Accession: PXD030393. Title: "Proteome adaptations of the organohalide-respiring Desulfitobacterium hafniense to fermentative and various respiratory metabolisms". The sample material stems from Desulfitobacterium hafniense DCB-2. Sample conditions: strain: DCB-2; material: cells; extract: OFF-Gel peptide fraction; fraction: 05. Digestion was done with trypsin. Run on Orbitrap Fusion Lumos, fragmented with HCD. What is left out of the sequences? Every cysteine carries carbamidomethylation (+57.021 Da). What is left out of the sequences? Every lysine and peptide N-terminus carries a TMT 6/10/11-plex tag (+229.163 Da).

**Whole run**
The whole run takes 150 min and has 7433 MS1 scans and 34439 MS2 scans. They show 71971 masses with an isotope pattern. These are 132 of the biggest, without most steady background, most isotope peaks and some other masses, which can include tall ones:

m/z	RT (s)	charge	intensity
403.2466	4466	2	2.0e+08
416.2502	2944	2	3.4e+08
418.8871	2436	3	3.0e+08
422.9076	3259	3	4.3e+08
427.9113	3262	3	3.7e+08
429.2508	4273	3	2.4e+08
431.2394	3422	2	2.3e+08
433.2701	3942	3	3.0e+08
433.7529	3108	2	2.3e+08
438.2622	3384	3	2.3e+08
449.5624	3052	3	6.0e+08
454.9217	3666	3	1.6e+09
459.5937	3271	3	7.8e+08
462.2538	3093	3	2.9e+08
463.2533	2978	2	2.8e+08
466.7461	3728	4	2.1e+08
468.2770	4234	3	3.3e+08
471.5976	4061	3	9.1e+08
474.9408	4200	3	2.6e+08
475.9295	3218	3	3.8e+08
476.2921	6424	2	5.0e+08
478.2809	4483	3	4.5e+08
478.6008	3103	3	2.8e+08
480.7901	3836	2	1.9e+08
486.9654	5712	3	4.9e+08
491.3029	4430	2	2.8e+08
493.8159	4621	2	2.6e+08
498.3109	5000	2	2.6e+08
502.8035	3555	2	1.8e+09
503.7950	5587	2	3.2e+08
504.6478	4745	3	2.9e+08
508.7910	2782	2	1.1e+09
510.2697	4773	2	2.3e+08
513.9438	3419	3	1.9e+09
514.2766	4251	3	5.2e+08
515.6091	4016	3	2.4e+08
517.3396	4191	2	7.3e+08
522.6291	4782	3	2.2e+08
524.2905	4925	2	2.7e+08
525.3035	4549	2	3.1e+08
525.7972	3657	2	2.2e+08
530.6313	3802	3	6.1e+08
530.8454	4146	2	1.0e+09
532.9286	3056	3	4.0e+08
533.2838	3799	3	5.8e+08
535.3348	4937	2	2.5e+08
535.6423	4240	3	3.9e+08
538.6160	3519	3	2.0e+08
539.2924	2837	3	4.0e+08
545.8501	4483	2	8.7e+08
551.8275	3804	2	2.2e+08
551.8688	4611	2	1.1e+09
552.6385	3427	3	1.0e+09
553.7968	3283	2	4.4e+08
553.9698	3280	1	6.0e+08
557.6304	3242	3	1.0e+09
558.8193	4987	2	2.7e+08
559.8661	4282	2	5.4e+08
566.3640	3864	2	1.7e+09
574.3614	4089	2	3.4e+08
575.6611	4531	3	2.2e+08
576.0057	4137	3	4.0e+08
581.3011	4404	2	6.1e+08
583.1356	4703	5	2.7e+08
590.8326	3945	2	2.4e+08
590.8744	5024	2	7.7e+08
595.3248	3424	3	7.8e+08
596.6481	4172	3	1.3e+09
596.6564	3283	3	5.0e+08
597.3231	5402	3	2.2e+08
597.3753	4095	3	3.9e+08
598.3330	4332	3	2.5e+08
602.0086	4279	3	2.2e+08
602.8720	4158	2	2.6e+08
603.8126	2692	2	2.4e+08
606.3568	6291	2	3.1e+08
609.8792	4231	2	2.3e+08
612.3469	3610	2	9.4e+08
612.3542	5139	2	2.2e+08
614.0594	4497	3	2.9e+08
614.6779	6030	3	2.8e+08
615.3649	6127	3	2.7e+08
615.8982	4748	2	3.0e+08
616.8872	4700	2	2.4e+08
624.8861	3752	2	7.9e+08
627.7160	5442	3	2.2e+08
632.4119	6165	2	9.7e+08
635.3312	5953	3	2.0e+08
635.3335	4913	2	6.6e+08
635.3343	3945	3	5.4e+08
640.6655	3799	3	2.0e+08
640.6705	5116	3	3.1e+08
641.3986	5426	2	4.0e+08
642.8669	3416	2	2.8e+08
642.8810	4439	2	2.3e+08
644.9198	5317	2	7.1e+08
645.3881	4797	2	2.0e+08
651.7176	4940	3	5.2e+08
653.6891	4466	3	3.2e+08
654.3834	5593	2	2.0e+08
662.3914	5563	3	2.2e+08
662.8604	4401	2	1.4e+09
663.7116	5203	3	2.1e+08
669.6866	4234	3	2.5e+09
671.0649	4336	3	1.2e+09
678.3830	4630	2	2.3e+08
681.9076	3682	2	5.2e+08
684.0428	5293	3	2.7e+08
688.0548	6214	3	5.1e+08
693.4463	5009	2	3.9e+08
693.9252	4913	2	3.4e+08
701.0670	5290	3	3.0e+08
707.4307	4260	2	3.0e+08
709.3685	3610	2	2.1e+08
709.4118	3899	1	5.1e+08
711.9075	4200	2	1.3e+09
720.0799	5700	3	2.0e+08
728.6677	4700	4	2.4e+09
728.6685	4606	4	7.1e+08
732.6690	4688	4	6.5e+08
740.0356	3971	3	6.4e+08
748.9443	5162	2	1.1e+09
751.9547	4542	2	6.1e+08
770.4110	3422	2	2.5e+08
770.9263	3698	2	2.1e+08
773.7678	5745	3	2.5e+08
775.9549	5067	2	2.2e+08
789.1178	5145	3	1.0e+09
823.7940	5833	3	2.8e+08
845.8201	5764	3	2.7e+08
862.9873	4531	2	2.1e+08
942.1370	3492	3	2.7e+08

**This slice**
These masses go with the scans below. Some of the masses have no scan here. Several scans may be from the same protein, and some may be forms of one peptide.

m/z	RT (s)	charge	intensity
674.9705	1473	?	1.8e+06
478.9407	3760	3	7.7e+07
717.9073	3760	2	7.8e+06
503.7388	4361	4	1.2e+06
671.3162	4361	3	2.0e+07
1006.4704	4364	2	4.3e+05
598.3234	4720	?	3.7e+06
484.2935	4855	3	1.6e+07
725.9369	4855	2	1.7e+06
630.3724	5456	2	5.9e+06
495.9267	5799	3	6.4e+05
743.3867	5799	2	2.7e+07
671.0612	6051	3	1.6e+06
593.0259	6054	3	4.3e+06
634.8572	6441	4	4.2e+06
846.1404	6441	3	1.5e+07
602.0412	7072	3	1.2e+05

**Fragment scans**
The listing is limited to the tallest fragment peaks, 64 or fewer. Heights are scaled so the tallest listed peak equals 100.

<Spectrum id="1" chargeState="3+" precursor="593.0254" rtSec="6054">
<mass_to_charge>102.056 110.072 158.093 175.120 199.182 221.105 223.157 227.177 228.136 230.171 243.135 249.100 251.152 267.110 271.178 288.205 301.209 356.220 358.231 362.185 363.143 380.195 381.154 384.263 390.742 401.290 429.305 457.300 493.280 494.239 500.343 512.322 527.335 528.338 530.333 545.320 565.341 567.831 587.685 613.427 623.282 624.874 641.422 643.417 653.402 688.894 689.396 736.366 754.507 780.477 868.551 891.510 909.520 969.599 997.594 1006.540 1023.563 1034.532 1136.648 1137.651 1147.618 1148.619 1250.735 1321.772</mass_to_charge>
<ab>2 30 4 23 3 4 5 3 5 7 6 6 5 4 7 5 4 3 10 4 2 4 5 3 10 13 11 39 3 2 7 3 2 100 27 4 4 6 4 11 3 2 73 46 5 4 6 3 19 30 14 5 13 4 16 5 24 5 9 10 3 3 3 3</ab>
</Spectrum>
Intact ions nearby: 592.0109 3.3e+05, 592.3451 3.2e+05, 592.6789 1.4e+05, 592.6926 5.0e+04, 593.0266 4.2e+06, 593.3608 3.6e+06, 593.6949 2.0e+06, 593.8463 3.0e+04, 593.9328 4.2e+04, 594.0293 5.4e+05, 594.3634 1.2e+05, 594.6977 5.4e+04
What it could be:
* AGVALLNEHLELLR (99%)
Source protein: Glutamate mutase epsilon subunit (glmE, B8FVK4)
Explained peaks: 175.120 y1+; 288.205 y2+; 401.290 y3+; 530.333 y4+; 643.417 y5+; 780.477 y6+; 390.742 y6++; 909.520 y7+; 1023.563 y8+; 1136.648 y9+; 301.209 b1+; 358.231 b2+; 457.300 b3+; 528.338 b4+; 641.422 b5+; 754.507 b6+; 868.551 b7+; 997.594 b8+; 567.831 b9++; 688.894 b11++; 158.093 y1-NH3+; 271.178 y2-NH3+; 384.263 y3-NH3+; 512.322 y4-H2O+; 891.510 y7-H2O+; 1006.540 y8-NH3+; 429.305 a3+; 500.343 a4+; 613.427 a5+; 969.599 a8+; 199.182 internal-LL-CO; 223.157 internal-HL-CO; 227.177 internal-LL; 228.136 internal-LN; 243.135 internal-LE; 249.100 internal-EH-H2O; 251.152 internal-HL; 267.110 internal-EH; 356.220 internal-LEL; 362.185 internal-EHL-H2O; 363.143 internal-NEH-H2O; 380.195 internal-EHL; 381.154 internal-NEH; 493.280 internal-HLEL; 494.239 internal-LNEH; 102.056 immonium E; 110.072 immonium H; 230.171 intact tag; 689.396 b11++ 13C; 1137.651 y9+ 13C

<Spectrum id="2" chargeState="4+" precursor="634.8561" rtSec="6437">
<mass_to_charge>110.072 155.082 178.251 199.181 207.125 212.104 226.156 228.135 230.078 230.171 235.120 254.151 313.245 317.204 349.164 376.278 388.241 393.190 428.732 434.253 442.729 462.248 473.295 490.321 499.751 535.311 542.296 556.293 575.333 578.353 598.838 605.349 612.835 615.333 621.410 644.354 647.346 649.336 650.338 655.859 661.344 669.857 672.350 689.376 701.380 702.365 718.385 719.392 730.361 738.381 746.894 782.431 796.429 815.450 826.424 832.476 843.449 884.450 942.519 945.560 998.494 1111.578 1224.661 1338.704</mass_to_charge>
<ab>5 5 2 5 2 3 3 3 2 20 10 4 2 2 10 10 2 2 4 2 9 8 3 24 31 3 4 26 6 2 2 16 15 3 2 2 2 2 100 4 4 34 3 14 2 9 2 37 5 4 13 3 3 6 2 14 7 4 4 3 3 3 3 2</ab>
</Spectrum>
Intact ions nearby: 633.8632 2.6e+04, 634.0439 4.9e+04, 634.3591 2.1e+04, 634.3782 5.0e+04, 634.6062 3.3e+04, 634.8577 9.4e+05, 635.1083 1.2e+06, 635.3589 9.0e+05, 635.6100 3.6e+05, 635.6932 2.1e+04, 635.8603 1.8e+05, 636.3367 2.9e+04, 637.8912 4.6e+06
What it could be:
* SAFDPHNLLNPGVIINDNK (99%)
Source protein: D-lactate dehydrogenase (cytochrome) (Dhaf_3228, B8G1J4)
Explained peaks: 376.278 y1+; 490.321 y2+; 605.349 y3+; 719.392 y4+; 832.476 y5+; 945.560 y6+; 317.204 b1+; 388.241 b2+; 535.311 b3+; 650.338 b4+; 884.450 b6+; 442.729 b6++; 998.494 b7+; 499.751 b7++; 1111.578 b8+; 556.293 b8++; 1224.661 b9+; 612.835 b9++; 1338.704 b10+; 669.857 b10++; 718.385 b11++; 746.894 b12++; 796.429 b13++; 473.295 y2-NH3+; 701.380 y4-H2O+; 702.365 y4-NH3+; 815.450 y5-NH3+; 661.344 b10-NH3++; 738.381 b12-NH3++; 155.082 internal-PG; 207.125 internal-PH-CO; 212.104 internal-NP; 228.135 internal-NL; 230.078 internal-ND; 235.120 internal-PH; 254.151 internal-PGV; 349.164 internal-PHN; 462.248 internal-PHNL; 575.333 internal-PHNLL; 689.376 internal-PHNLLN; 110.072 immonium H; 230.171 intact tag

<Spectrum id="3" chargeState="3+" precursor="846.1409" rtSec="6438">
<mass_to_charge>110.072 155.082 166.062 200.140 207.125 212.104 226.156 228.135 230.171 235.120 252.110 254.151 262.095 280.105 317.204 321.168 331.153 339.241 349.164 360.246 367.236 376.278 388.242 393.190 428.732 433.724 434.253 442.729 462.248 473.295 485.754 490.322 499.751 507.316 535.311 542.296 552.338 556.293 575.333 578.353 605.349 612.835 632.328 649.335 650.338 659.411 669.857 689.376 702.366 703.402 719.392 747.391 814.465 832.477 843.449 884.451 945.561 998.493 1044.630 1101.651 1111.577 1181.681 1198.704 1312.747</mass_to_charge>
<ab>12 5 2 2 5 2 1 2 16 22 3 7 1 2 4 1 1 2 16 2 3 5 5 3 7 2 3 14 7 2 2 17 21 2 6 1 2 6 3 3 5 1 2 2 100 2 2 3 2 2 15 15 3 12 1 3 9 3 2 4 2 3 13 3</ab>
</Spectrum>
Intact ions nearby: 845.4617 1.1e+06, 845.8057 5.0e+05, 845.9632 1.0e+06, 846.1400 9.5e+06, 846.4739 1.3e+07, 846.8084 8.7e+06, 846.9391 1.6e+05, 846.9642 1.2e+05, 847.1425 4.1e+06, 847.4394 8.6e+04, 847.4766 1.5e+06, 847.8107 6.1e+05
The same neutral mass as scan 2, in a different charge state and at about the same time. Recurring here: that scan's b9++, b10++, y1+, y2+, y3+, y4+, y5+ and y6+.
What it could be:
* SAFDPHNLLNPGVIINDNK (99%)
Source protein: D-lactate dehydrogenase (cytochrome) (Dhaf_3228, B8G1J4)
Explained peaks: 376.278 y1+; 490.322 y2+; 605.349 y3+; 719.392 y4+; 832.477 y5+; 945.561 y6+; 1044.630 y7+; 1101.651 y8+; 1198.704 y9+; 1312.747 y10+; 317.204 b1+; 388.242 b2+; 535.311 b3+; 650.338 b4+; 747.391 b5+; 884.451 b6+; 442.729 b6++; 998.493 b7+; 499.751 b7++; 1111.577 b8+; 556.293 b8++; 612.835 b9++; 669.857 b10++; 473.295 y2-NH3+; 702.366 y4-NH3+; 814.465 y5-H2O+; 1181.681 y9-NH3+; 632.328 b4-H2O+; 433.724 b6-H2O++; 360.246 a2+; 507.316 a3+; 155.082 internal-PG; 200.140 internal-NL-CO; 207.125 internal-PH-CO; 212.104 internal-NP; 228.135 internal-NL; 235.120 internal-PH; 252.110 internal-HN; 254.151 internal-PGV; 349.164 internal-PHN; 367.236 internal-PGVI; 462.248 internal-PHNL; 575.333 internal-PHNLL; 689.376 internal-PHNLLN; 110.072 immonium H; 230.171 intact tag

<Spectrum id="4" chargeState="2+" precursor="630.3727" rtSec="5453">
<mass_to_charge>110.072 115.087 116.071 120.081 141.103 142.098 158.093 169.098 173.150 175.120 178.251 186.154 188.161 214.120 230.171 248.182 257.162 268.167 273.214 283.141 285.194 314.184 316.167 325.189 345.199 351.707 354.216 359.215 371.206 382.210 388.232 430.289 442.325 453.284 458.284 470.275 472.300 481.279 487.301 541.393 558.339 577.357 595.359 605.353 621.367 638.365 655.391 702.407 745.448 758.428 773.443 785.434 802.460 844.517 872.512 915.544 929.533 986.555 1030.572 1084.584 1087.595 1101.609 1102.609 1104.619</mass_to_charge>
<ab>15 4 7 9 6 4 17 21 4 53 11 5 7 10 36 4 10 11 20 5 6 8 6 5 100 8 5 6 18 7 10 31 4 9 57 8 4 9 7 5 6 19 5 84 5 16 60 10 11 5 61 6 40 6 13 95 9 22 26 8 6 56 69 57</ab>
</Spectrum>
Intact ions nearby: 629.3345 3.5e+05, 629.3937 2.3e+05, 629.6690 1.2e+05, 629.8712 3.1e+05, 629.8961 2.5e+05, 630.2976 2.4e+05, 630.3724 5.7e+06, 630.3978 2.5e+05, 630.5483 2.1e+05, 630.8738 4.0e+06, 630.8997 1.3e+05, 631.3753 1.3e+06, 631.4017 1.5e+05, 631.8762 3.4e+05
What it could be:
* DIFPAVGGVR (99%)
Source protein: D-lactate dehydrogenase (cytochrome) (Dhaf_3228, B8G1J4)
Explained peaks: 175.120 y1+; 388.232 y4+; 487.301 y5+; 558.339 y6+; 655.391 y7+; 802.460 y8+; 915.544 y9+; 345.199 b1+; 458.284 b2+; 605.353 b3+; 702.407 b4+; 773.443 b5+; 872.512 b6+; 929.533 b7+; 986.555 b8+; 158.093 y1-NH3+; 257.162 y2-NH3+; 314.184 y3-NH3+; 371.206 y4-NH3+; 470.275 y5-NH3+; 638.365 y7-NH3+; 785.434 y8-NH3+; 430.289 a2+; 577.357 a3+; 745.448 a5+; 844.517 a6+; 621.367 parent-H2O++; 141.103 internal-PA-CO; 169.098 internal-PA; 214.120 internal-VGG; 268.167 internal-PAV; 316.167 internal-FPA; 325.189 internal-PAVG; 382.210 internal-PAVGG; 481.279 internal-PAVGGV; 120.081 immonium F; 230.171 intact tag

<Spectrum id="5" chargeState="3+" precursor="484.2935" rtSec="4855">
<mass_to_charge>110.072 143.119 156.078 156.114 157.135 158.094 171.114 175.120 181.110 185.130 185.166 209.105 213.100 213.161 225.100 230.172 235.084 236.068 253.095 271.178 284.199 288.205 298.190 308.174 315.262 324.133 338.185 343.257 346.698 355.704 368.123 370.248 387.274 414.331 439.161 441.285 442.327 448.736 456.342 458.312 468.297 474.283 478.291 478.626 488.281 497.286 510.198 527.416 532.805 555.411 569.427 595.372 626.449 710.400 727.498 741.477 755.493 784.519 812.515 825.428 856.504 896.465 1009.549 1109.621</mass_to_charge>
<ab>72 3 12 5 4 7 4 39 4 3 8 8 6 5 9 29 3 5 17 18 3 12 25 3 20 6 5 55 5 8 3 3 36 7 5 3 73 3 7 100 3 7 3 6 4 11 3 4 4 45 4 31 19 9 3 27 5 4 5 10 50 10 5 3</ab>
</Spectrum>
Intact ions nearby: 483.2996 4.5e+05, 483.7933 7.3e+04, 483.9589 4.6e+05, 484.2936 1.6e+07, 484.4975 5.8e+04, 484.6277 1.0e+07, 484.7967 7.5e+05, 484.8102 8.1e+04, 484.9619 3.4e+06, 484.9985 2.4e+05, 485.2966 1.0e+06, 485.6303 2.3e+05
What it could be:
* IVLADDHAVLR (99%)
Source protein: Stage 0 sporulation protein A homolog (Dhaf_1194, B8G137)
Explained peaks: 175.120 y1+; 288.205 y2+; 387.274 y3+; 458.312 y4+; 595.372 y5+; 298.190 y5++; 710.400 y6+; 355.704 y6++; 825.428 y7+; 896.465 y8+; 448.736 y8++; 1009.549 y9+; 343.257 b1+; 442.327 b2+; 555.411 b3+; 626.449 b4+; 741.477 b5+; 856.504 b6+; 497.286 b7++; 532.805 b8++; 158.094 y1-NH3+; 271.178 y2-NH3+; 370.248 y3-NH3+; 441.285 y4-NH3+; 346.698 y6-H2O++; 488.281 b7-H2O++; 315.262 a1+; 414.331 a2+; 527.416 a3+; 478.291 parent-H2O+++; 143.119 internal-AV-CO; 157.135 internal-LA-CO; 171.114 internal-AV; 181.110 internal-HA-CO; 185.130 internal-LA; 185.166 internal-VL-CO; 209.105 internal-HA; 213.161 internal-VL; 225.100 internal-DH-CO; 253.095 internal-DH; 284.199 internal-VLA; 308.174 internal-HAV; 324.133 internal-DHA; 368.123 internal-DDH; 439.161 internal-ADDH; 110.072 immonium H; 230.172 intact tag

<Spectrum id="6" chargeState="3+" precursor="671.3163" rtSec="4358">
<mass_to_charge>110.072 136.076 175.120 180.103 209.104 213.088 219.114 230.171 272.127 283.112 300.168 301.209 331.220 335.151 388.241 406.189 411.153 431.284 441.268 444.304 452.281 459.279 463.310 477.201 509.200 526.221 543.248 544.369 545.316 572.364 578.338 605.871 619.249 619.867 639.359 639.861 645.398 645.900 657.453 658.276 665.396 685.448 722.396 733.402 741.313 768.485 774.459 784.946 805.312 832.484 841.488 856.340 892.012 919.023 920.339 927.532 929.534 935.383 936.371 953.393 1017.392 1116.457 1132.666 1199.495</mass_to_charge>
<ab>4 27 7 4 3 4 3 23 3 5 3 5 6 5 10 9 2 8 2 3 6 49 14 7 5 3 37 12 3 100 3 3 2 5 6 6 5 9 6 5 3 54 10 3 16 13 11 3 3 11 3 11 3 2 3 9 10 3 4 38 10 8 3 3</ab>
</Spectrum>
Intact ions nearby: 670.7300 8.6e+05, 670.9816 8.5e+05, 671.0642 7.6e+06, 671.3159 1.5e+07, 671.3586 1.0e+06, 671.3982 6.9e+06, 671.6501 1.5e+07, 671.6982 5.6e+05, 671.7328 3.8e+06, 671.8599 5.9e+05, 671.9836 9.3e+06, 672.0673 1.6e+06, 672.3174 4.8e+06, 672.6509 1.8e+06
What it could be:
* ASALIM[Oxidation]YPDM[Oxidation]DHACR (99%)
Source protein: D-lactate dehydrogenase (cytochrome) (Dhaf_3228, B8G1J4)
Explained peaks: 175.120 y1+; 335.151 y2+; 406.189 y3+; 543.248 y4+; 272.127 y4++; 658.276 y5+; 805.312 y6+; 920.339 y7+; 1017.392 y8+; 509.200 y8++; 301.209 b1+; 388.241 b2+; 459.279 b3+; 572.364 b4+; 685.448 b5+; 832.484 b6+; 526.221 y4-NH3+; 741.313 y6-CH4SO+; 856.340 y7-CH4SO+; 953.393 y8-CH4SO+; 477.201 y8-CH4SO++; 1116.457 y9-CH4SO+; 441.268 b3-H2O+; 768.485 b6-CH4SO+; 431.284 a3+; 544.369 a4+; 657.453 a5+; 209.104 internal-HA; 213.088 internal-PD; 110.072 immonium H; 136.076 immonium Y; 230.171 intact tag

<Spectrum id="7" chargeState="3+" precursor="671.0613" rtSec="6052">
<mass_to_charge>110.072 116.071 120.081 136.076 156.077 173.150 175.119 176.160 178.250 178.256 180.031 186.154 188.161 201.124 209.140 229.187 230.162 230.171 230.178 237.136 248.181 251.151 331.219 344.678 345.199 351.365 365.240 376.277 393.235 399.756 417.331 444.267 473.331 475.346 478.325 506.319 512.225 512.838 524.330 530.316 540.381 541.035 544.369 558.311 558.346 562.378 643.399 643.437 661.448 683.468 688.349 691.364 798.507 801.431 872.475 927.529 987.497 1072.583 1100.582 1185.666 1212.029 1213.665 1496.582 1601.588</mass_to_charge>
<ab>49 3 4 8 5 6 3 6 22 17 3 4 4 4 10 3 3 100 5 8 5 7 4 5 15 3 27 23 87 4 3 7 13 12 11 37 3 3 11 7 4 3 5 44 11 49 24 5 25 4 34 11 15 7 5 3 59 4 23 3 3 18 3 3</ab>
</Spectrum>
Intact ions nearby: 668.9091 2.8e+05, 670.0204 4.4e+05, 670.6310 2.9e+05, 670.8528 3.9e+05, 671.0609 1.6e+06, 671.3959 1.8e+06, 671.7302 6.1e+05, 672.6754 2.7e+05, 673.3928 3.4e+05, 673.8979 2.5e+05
What it could be:
* TNQDIADLLHVSVK (99%)
Source protein: Stage 0 sporulation protein A homolog (Dhaf_1194, B8G137)
Explained peaks: 376.277 y1+; 475.346 y2+; 562.378 y3+; 661.448 y4+; 798.507 y5+; 399.756 y5++; 512.838 y7++; 331.219 b1+; 688.349 b4+; 801.431 b5+; 872.475 b6+; 987.497 b7+; 1100.582 b8+; 1213.665 b9+; 544.369 y3-H2O+; 643.437 y4-H2O+; 1072.583 a8+; 1185.666 a9+; 110.072 immonium H; 230.171 intact tag

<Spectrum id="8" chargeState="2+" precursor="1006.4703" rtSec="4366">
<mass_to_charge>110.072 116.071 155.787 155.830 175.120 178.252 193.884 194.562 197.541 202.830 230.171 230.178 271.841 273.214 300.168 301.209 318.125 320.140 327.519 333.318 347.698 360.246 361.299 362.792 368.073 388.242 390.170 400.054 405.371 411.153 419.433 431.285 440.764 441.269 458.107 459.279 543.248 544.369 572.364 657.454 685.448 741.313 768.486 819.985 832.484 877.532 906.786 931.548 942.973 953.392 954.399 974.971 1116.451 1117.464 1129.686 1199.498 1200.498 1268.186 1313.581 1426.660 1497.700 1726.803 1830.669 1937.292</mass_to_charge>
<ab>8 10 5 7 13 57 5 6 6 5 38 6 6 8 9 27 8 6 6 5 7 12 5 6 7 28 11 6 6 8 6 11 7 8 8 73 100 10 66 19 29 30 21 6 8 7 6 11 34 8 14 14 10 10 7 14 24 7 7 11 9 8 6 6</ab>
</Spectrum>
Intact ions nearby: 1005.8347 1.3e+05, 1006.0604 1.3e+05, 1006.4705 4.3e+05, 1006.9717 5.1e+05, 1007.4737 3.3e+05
The same neutral mass as scan 6, in a different charge state and at about the same time. Shared peaks include that scan's b1+, b2+, b3+, b4+, b5+, b6+, y1+ and y4+.
What it could be:
* ASALIM[Oxidation]YPDM[Oxidation]DHACR (99%)
Source protein: D-lactate dehydrogenase (cytochrome) (Dhaf_3228, B8G1J4)
Explained peaks: 175.120 y1+; 543.248 y4+; 301.209 b1+; 388.242 b2+; 459.279 b3+; 572.364 b4+; 685.448 b5+; 832.484 b6+; 318.125 y2-NH3+; 741.313 y6-CH4SO+; 953.392 y8-CH4SO+; 1116.451 y9-CH4SO+; 441.269 b3-H2O+; 768.486 b6-CH4SO+; 931.548 b7-CH4SO+; 273.214 a1+; 360.246 a2+; 431.285 a3+; 544.369 a4+; 657.454 a5+; 110.072 immonium H; 230.171 intact tag; 1117.464 y9-CH4SO+ 13C

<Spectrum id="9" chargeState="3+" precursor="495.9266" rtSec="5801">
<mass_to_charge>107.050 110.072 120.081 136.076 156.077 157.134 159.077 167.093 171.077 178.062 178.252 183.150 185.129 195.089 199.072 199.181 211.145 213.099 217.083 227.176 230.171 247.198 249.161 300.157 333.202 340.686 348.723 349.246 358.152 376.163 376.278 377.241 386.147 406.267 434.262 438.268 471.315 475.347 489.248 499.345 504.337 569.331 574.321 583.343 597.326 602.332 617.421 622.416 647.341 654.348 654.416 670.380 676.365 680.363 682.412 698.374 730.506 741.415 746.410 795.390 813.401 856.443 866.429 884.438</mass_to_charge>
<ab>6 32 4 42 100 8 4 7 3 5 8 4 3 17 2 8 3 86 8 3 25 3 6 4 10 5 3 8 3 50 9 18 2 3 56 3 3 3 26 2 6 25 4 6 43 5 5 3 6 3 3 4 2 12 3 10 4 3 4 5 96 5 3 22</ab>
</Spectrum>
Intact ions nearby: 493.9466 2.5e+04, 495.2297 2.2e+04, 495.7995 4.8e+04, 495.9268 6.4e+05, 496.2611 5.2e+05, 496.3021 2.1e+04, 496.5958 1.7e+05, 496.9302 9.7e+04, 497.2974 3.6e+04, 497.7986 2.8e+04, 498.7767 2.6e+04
What it could be:
* FGYTDAIIYGH (99%)
Source protein: D-lactate dehydrogenase (cytochrome) (Dhaf_3228, B8G1J4)
Explained peaks: 156.077 y1+; 213.099 y2+; 376.163 y3+; 489.248 y4+; 602.332 y5+; 377.241 b1+; 434.262 b2+; 597.326 b3+; 698.374 b4+; 813.401 b5+; 884.438 b6+; 195.089 y2-H2O+; 358.152 y3-H2O+; 680.363 b4-H2O+; 795.390 b5-H2O+; 866.429 b6-H2O+; 349.246 a1+; 406.267 a2+; 569.331 a3+; 670.380 a4+; 856.443 a6+; 157.134 internal-AI-CO; 185.129 internal-AI; 199.072 internal-TD-H2O; 199.181 internal-II-CO; 217.083 internal-TD; 227.176 internal-II; 300.157 internal-DAI; 110.072 immonium H; 120.081 immonium F; 136.076 immonium Y; 230.171 intact tag

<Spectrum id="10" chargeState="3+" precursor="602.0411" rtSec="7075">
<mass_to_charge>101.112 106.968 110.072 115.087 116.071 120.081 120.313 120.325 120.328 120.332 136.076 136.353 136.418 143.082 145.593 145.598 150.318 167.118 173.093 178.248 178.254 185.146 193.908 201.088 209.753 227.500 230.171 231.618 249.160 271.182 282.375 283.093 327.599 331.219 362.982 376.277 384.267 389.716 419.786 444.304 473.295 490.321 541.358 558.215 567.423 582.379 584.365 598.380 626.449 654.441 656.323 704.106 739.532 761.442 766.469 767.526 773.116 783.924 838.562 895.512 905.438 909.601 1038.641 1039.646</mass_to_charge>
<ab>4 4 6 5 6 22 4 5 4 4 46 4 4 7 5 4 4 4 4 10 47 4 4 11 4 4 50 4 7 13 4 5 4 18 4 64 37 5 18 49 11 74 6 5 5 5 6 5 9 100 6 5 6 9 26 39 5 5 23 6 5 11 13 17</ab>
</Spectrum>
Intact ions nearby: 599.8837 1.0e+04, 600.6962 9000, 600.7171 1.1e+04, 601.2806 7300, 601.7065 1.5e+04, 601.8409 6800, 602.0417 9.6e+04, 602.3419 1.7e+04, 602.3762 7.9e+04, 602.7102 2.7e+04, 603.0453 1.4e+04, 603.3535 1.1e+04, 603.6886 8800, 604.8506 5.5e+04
What it could be:
* TLPLLAAEYLNK (99%)
Source protein: Glutamate mutase epsilon subunit (glmE, B8FVK4)
Explained peaks: 376.277 y1+; 490.321 y2+; 766.469 y4+; 895.512 y5+; 331.219 b1+; 444.304 b2+; 541.358 b3+; 654.441 b4+; 767.526 b5+; 838.562 b6+; 909.601 b7+; 1038.641 b8+; 473.295 y2-NH3+; 626.449 a4+; 739.532 a5+; 115.087 internal-AA-CO; 143.082 internal-AA; 173.093 internal-AE-CO; 201.088 internal-AE; 136.076 immonium Y; 230.171 intact tag

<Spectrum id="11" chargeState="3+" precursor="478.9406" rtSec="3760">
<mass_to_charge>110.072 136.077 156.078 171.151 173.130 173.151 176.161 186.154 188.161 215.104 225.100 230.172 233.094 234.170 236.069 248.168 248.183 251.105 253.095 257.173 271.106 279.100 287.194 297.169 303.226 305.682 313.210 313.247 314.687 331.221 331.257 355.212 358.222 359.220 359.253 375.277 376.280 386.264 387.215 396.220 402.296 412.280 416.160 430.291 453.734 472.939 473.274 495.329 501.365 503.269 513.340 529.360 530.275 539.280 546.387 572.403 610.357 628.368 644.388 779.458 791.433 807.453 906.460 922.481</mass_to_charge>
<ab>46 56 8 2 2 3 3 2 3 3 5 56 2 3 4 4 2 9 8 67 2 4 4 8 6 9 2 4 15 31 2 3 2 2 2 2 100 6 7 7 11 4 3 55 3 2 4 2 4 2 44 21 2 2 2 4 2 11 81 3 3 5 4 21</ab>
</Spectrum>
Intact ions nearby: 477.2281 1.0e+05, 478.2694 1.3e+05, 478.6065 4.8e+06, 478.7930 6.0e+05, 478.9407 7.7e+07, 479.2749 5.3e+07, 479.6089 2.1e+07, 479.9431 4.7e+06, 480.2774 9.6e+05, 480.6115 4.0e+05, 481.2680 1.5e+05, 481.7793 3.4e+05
What it could be:
* TVVDYDHK (99%)
Source protein: D-lactate dehydrogenase (cytochrome) (Dhaf_3228, B8G1J4)
Explained peaks: 376.280 y1+; 513.340 y2+; 257.173 y2++; 628.368 y3+; 314.687 y3++; 791.433 y4+; 396.220 y4++; 906.460 y5+; 453.734 y5++; 503.269 y6++; 331.221 b1+; 430.291 b2+; 529.360 b3+; 644.388 b4+; 807.453 b5+; 922.481 b6+; 530.275 b7++; 359.253 y1-NH3+; 495.329 y2-H2O+; 610.357 y3-H2O+; 305.682 y3-H2O++; 387.215 y4-H2O++; 412.280 b2-H2O+; 303.226 a1+; 402.296 a2+; 501.365 a3+; 779.458 a5+; 472.939 parent-H2O+++; 215.104 internal-VD; 225.100 internal-DH-CO; 251.105 internal-DY-CO; 253.095 internal-DH; 279.100 internal-DY; 416.160 internal-YDH; 110.072 immonium H; 136.077 immonium Y; 230.172 intact tag

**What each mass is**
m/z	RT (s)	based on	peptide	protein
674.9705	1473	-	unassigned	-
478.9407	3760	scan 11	TVVDYDHK	D-lactate dehydrogenase (cytochrome) (B8G1J4)
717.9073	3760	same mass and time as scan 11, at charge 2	TVVDYDHK	D-lactate dehydrogenase (cytochrome) (B8G1J4)
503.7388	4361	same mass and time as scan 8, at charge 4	ASALIM[Oxidation]YPDM[Oxidation]DHACR	D-lactate dehydrogenase (cytochrome) (B8G1J4)
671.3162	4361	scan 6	ASALIM[Oxidation]YPDM[Oxidation]DHACR	D-lactate dehydrogenase (cytochrome) (B8G1J4)
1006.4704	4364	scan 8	ASALIM[Oxidation]YPDM[Oxidation]DHACR	D-lactate dehydrogenase (cytochrome) (B8G1J4)
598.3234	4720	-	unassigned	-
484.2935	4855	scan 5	IVLADDHAVLR	Stage 0 sporulation protein A homolog (B8G137)
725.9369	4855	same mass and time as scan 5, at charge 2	IVLADDHAVLR	Stage 0 sporulation protein A homolog (B8G137)
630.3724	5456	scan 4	DIFPAVGGVR	D-lactate dehydrogenase (cytochrome) (B8G1J4)
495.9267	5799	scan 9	FGYTDAIIYGH	D-lactate dehydrogenase (cytochrome) (B8G1J4)
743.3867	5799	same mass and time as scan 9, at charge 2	FGYTDAIIYGH	D-lactate dehydrogenase (cytochrome) (B8G1J4)
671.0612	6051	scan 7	TNQDIADLLHVSVK	Stage 0 sporulation protein A homolog (B8G137)
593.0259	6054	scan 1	AGVALLNEHLELLR	glmE
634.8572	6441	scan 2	SAFDPHNLLNPGVIINDNK	D-lactate dehydrogenase (cytochrome) (B8G1J4)
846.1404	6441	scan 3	SAFDPHNLLNPGVIINDNK	D-lactate dehydrogenase (cytochrome) (B8G1J4)
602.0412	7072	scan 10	TLPLLAAEYLNK	glmE

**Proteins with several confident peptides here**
- Scans 1 and 10: 2 peptides of Glutamate mutase epsilon subunit (glmE, B8FVK4). These scans cover residues 67-80 and 267-278 of its 484 residues.
- Scans 2, 3, 4, 6, 8, 9 and 11: 5 peptides of D-lactate dehydrogenase (cytochrome) (Dhaf_3228, B8G1J4). These scans cover residues 295-317, 411-420, 452-462 and 535-553 of its 978 residues.
- Scans 5 and 7: 2 peptides of Stage 0 sporulation protein A homolog (Dhaf_1194, B8G137). These scans cover residues 7-17 and 173-186 of its 217 residues.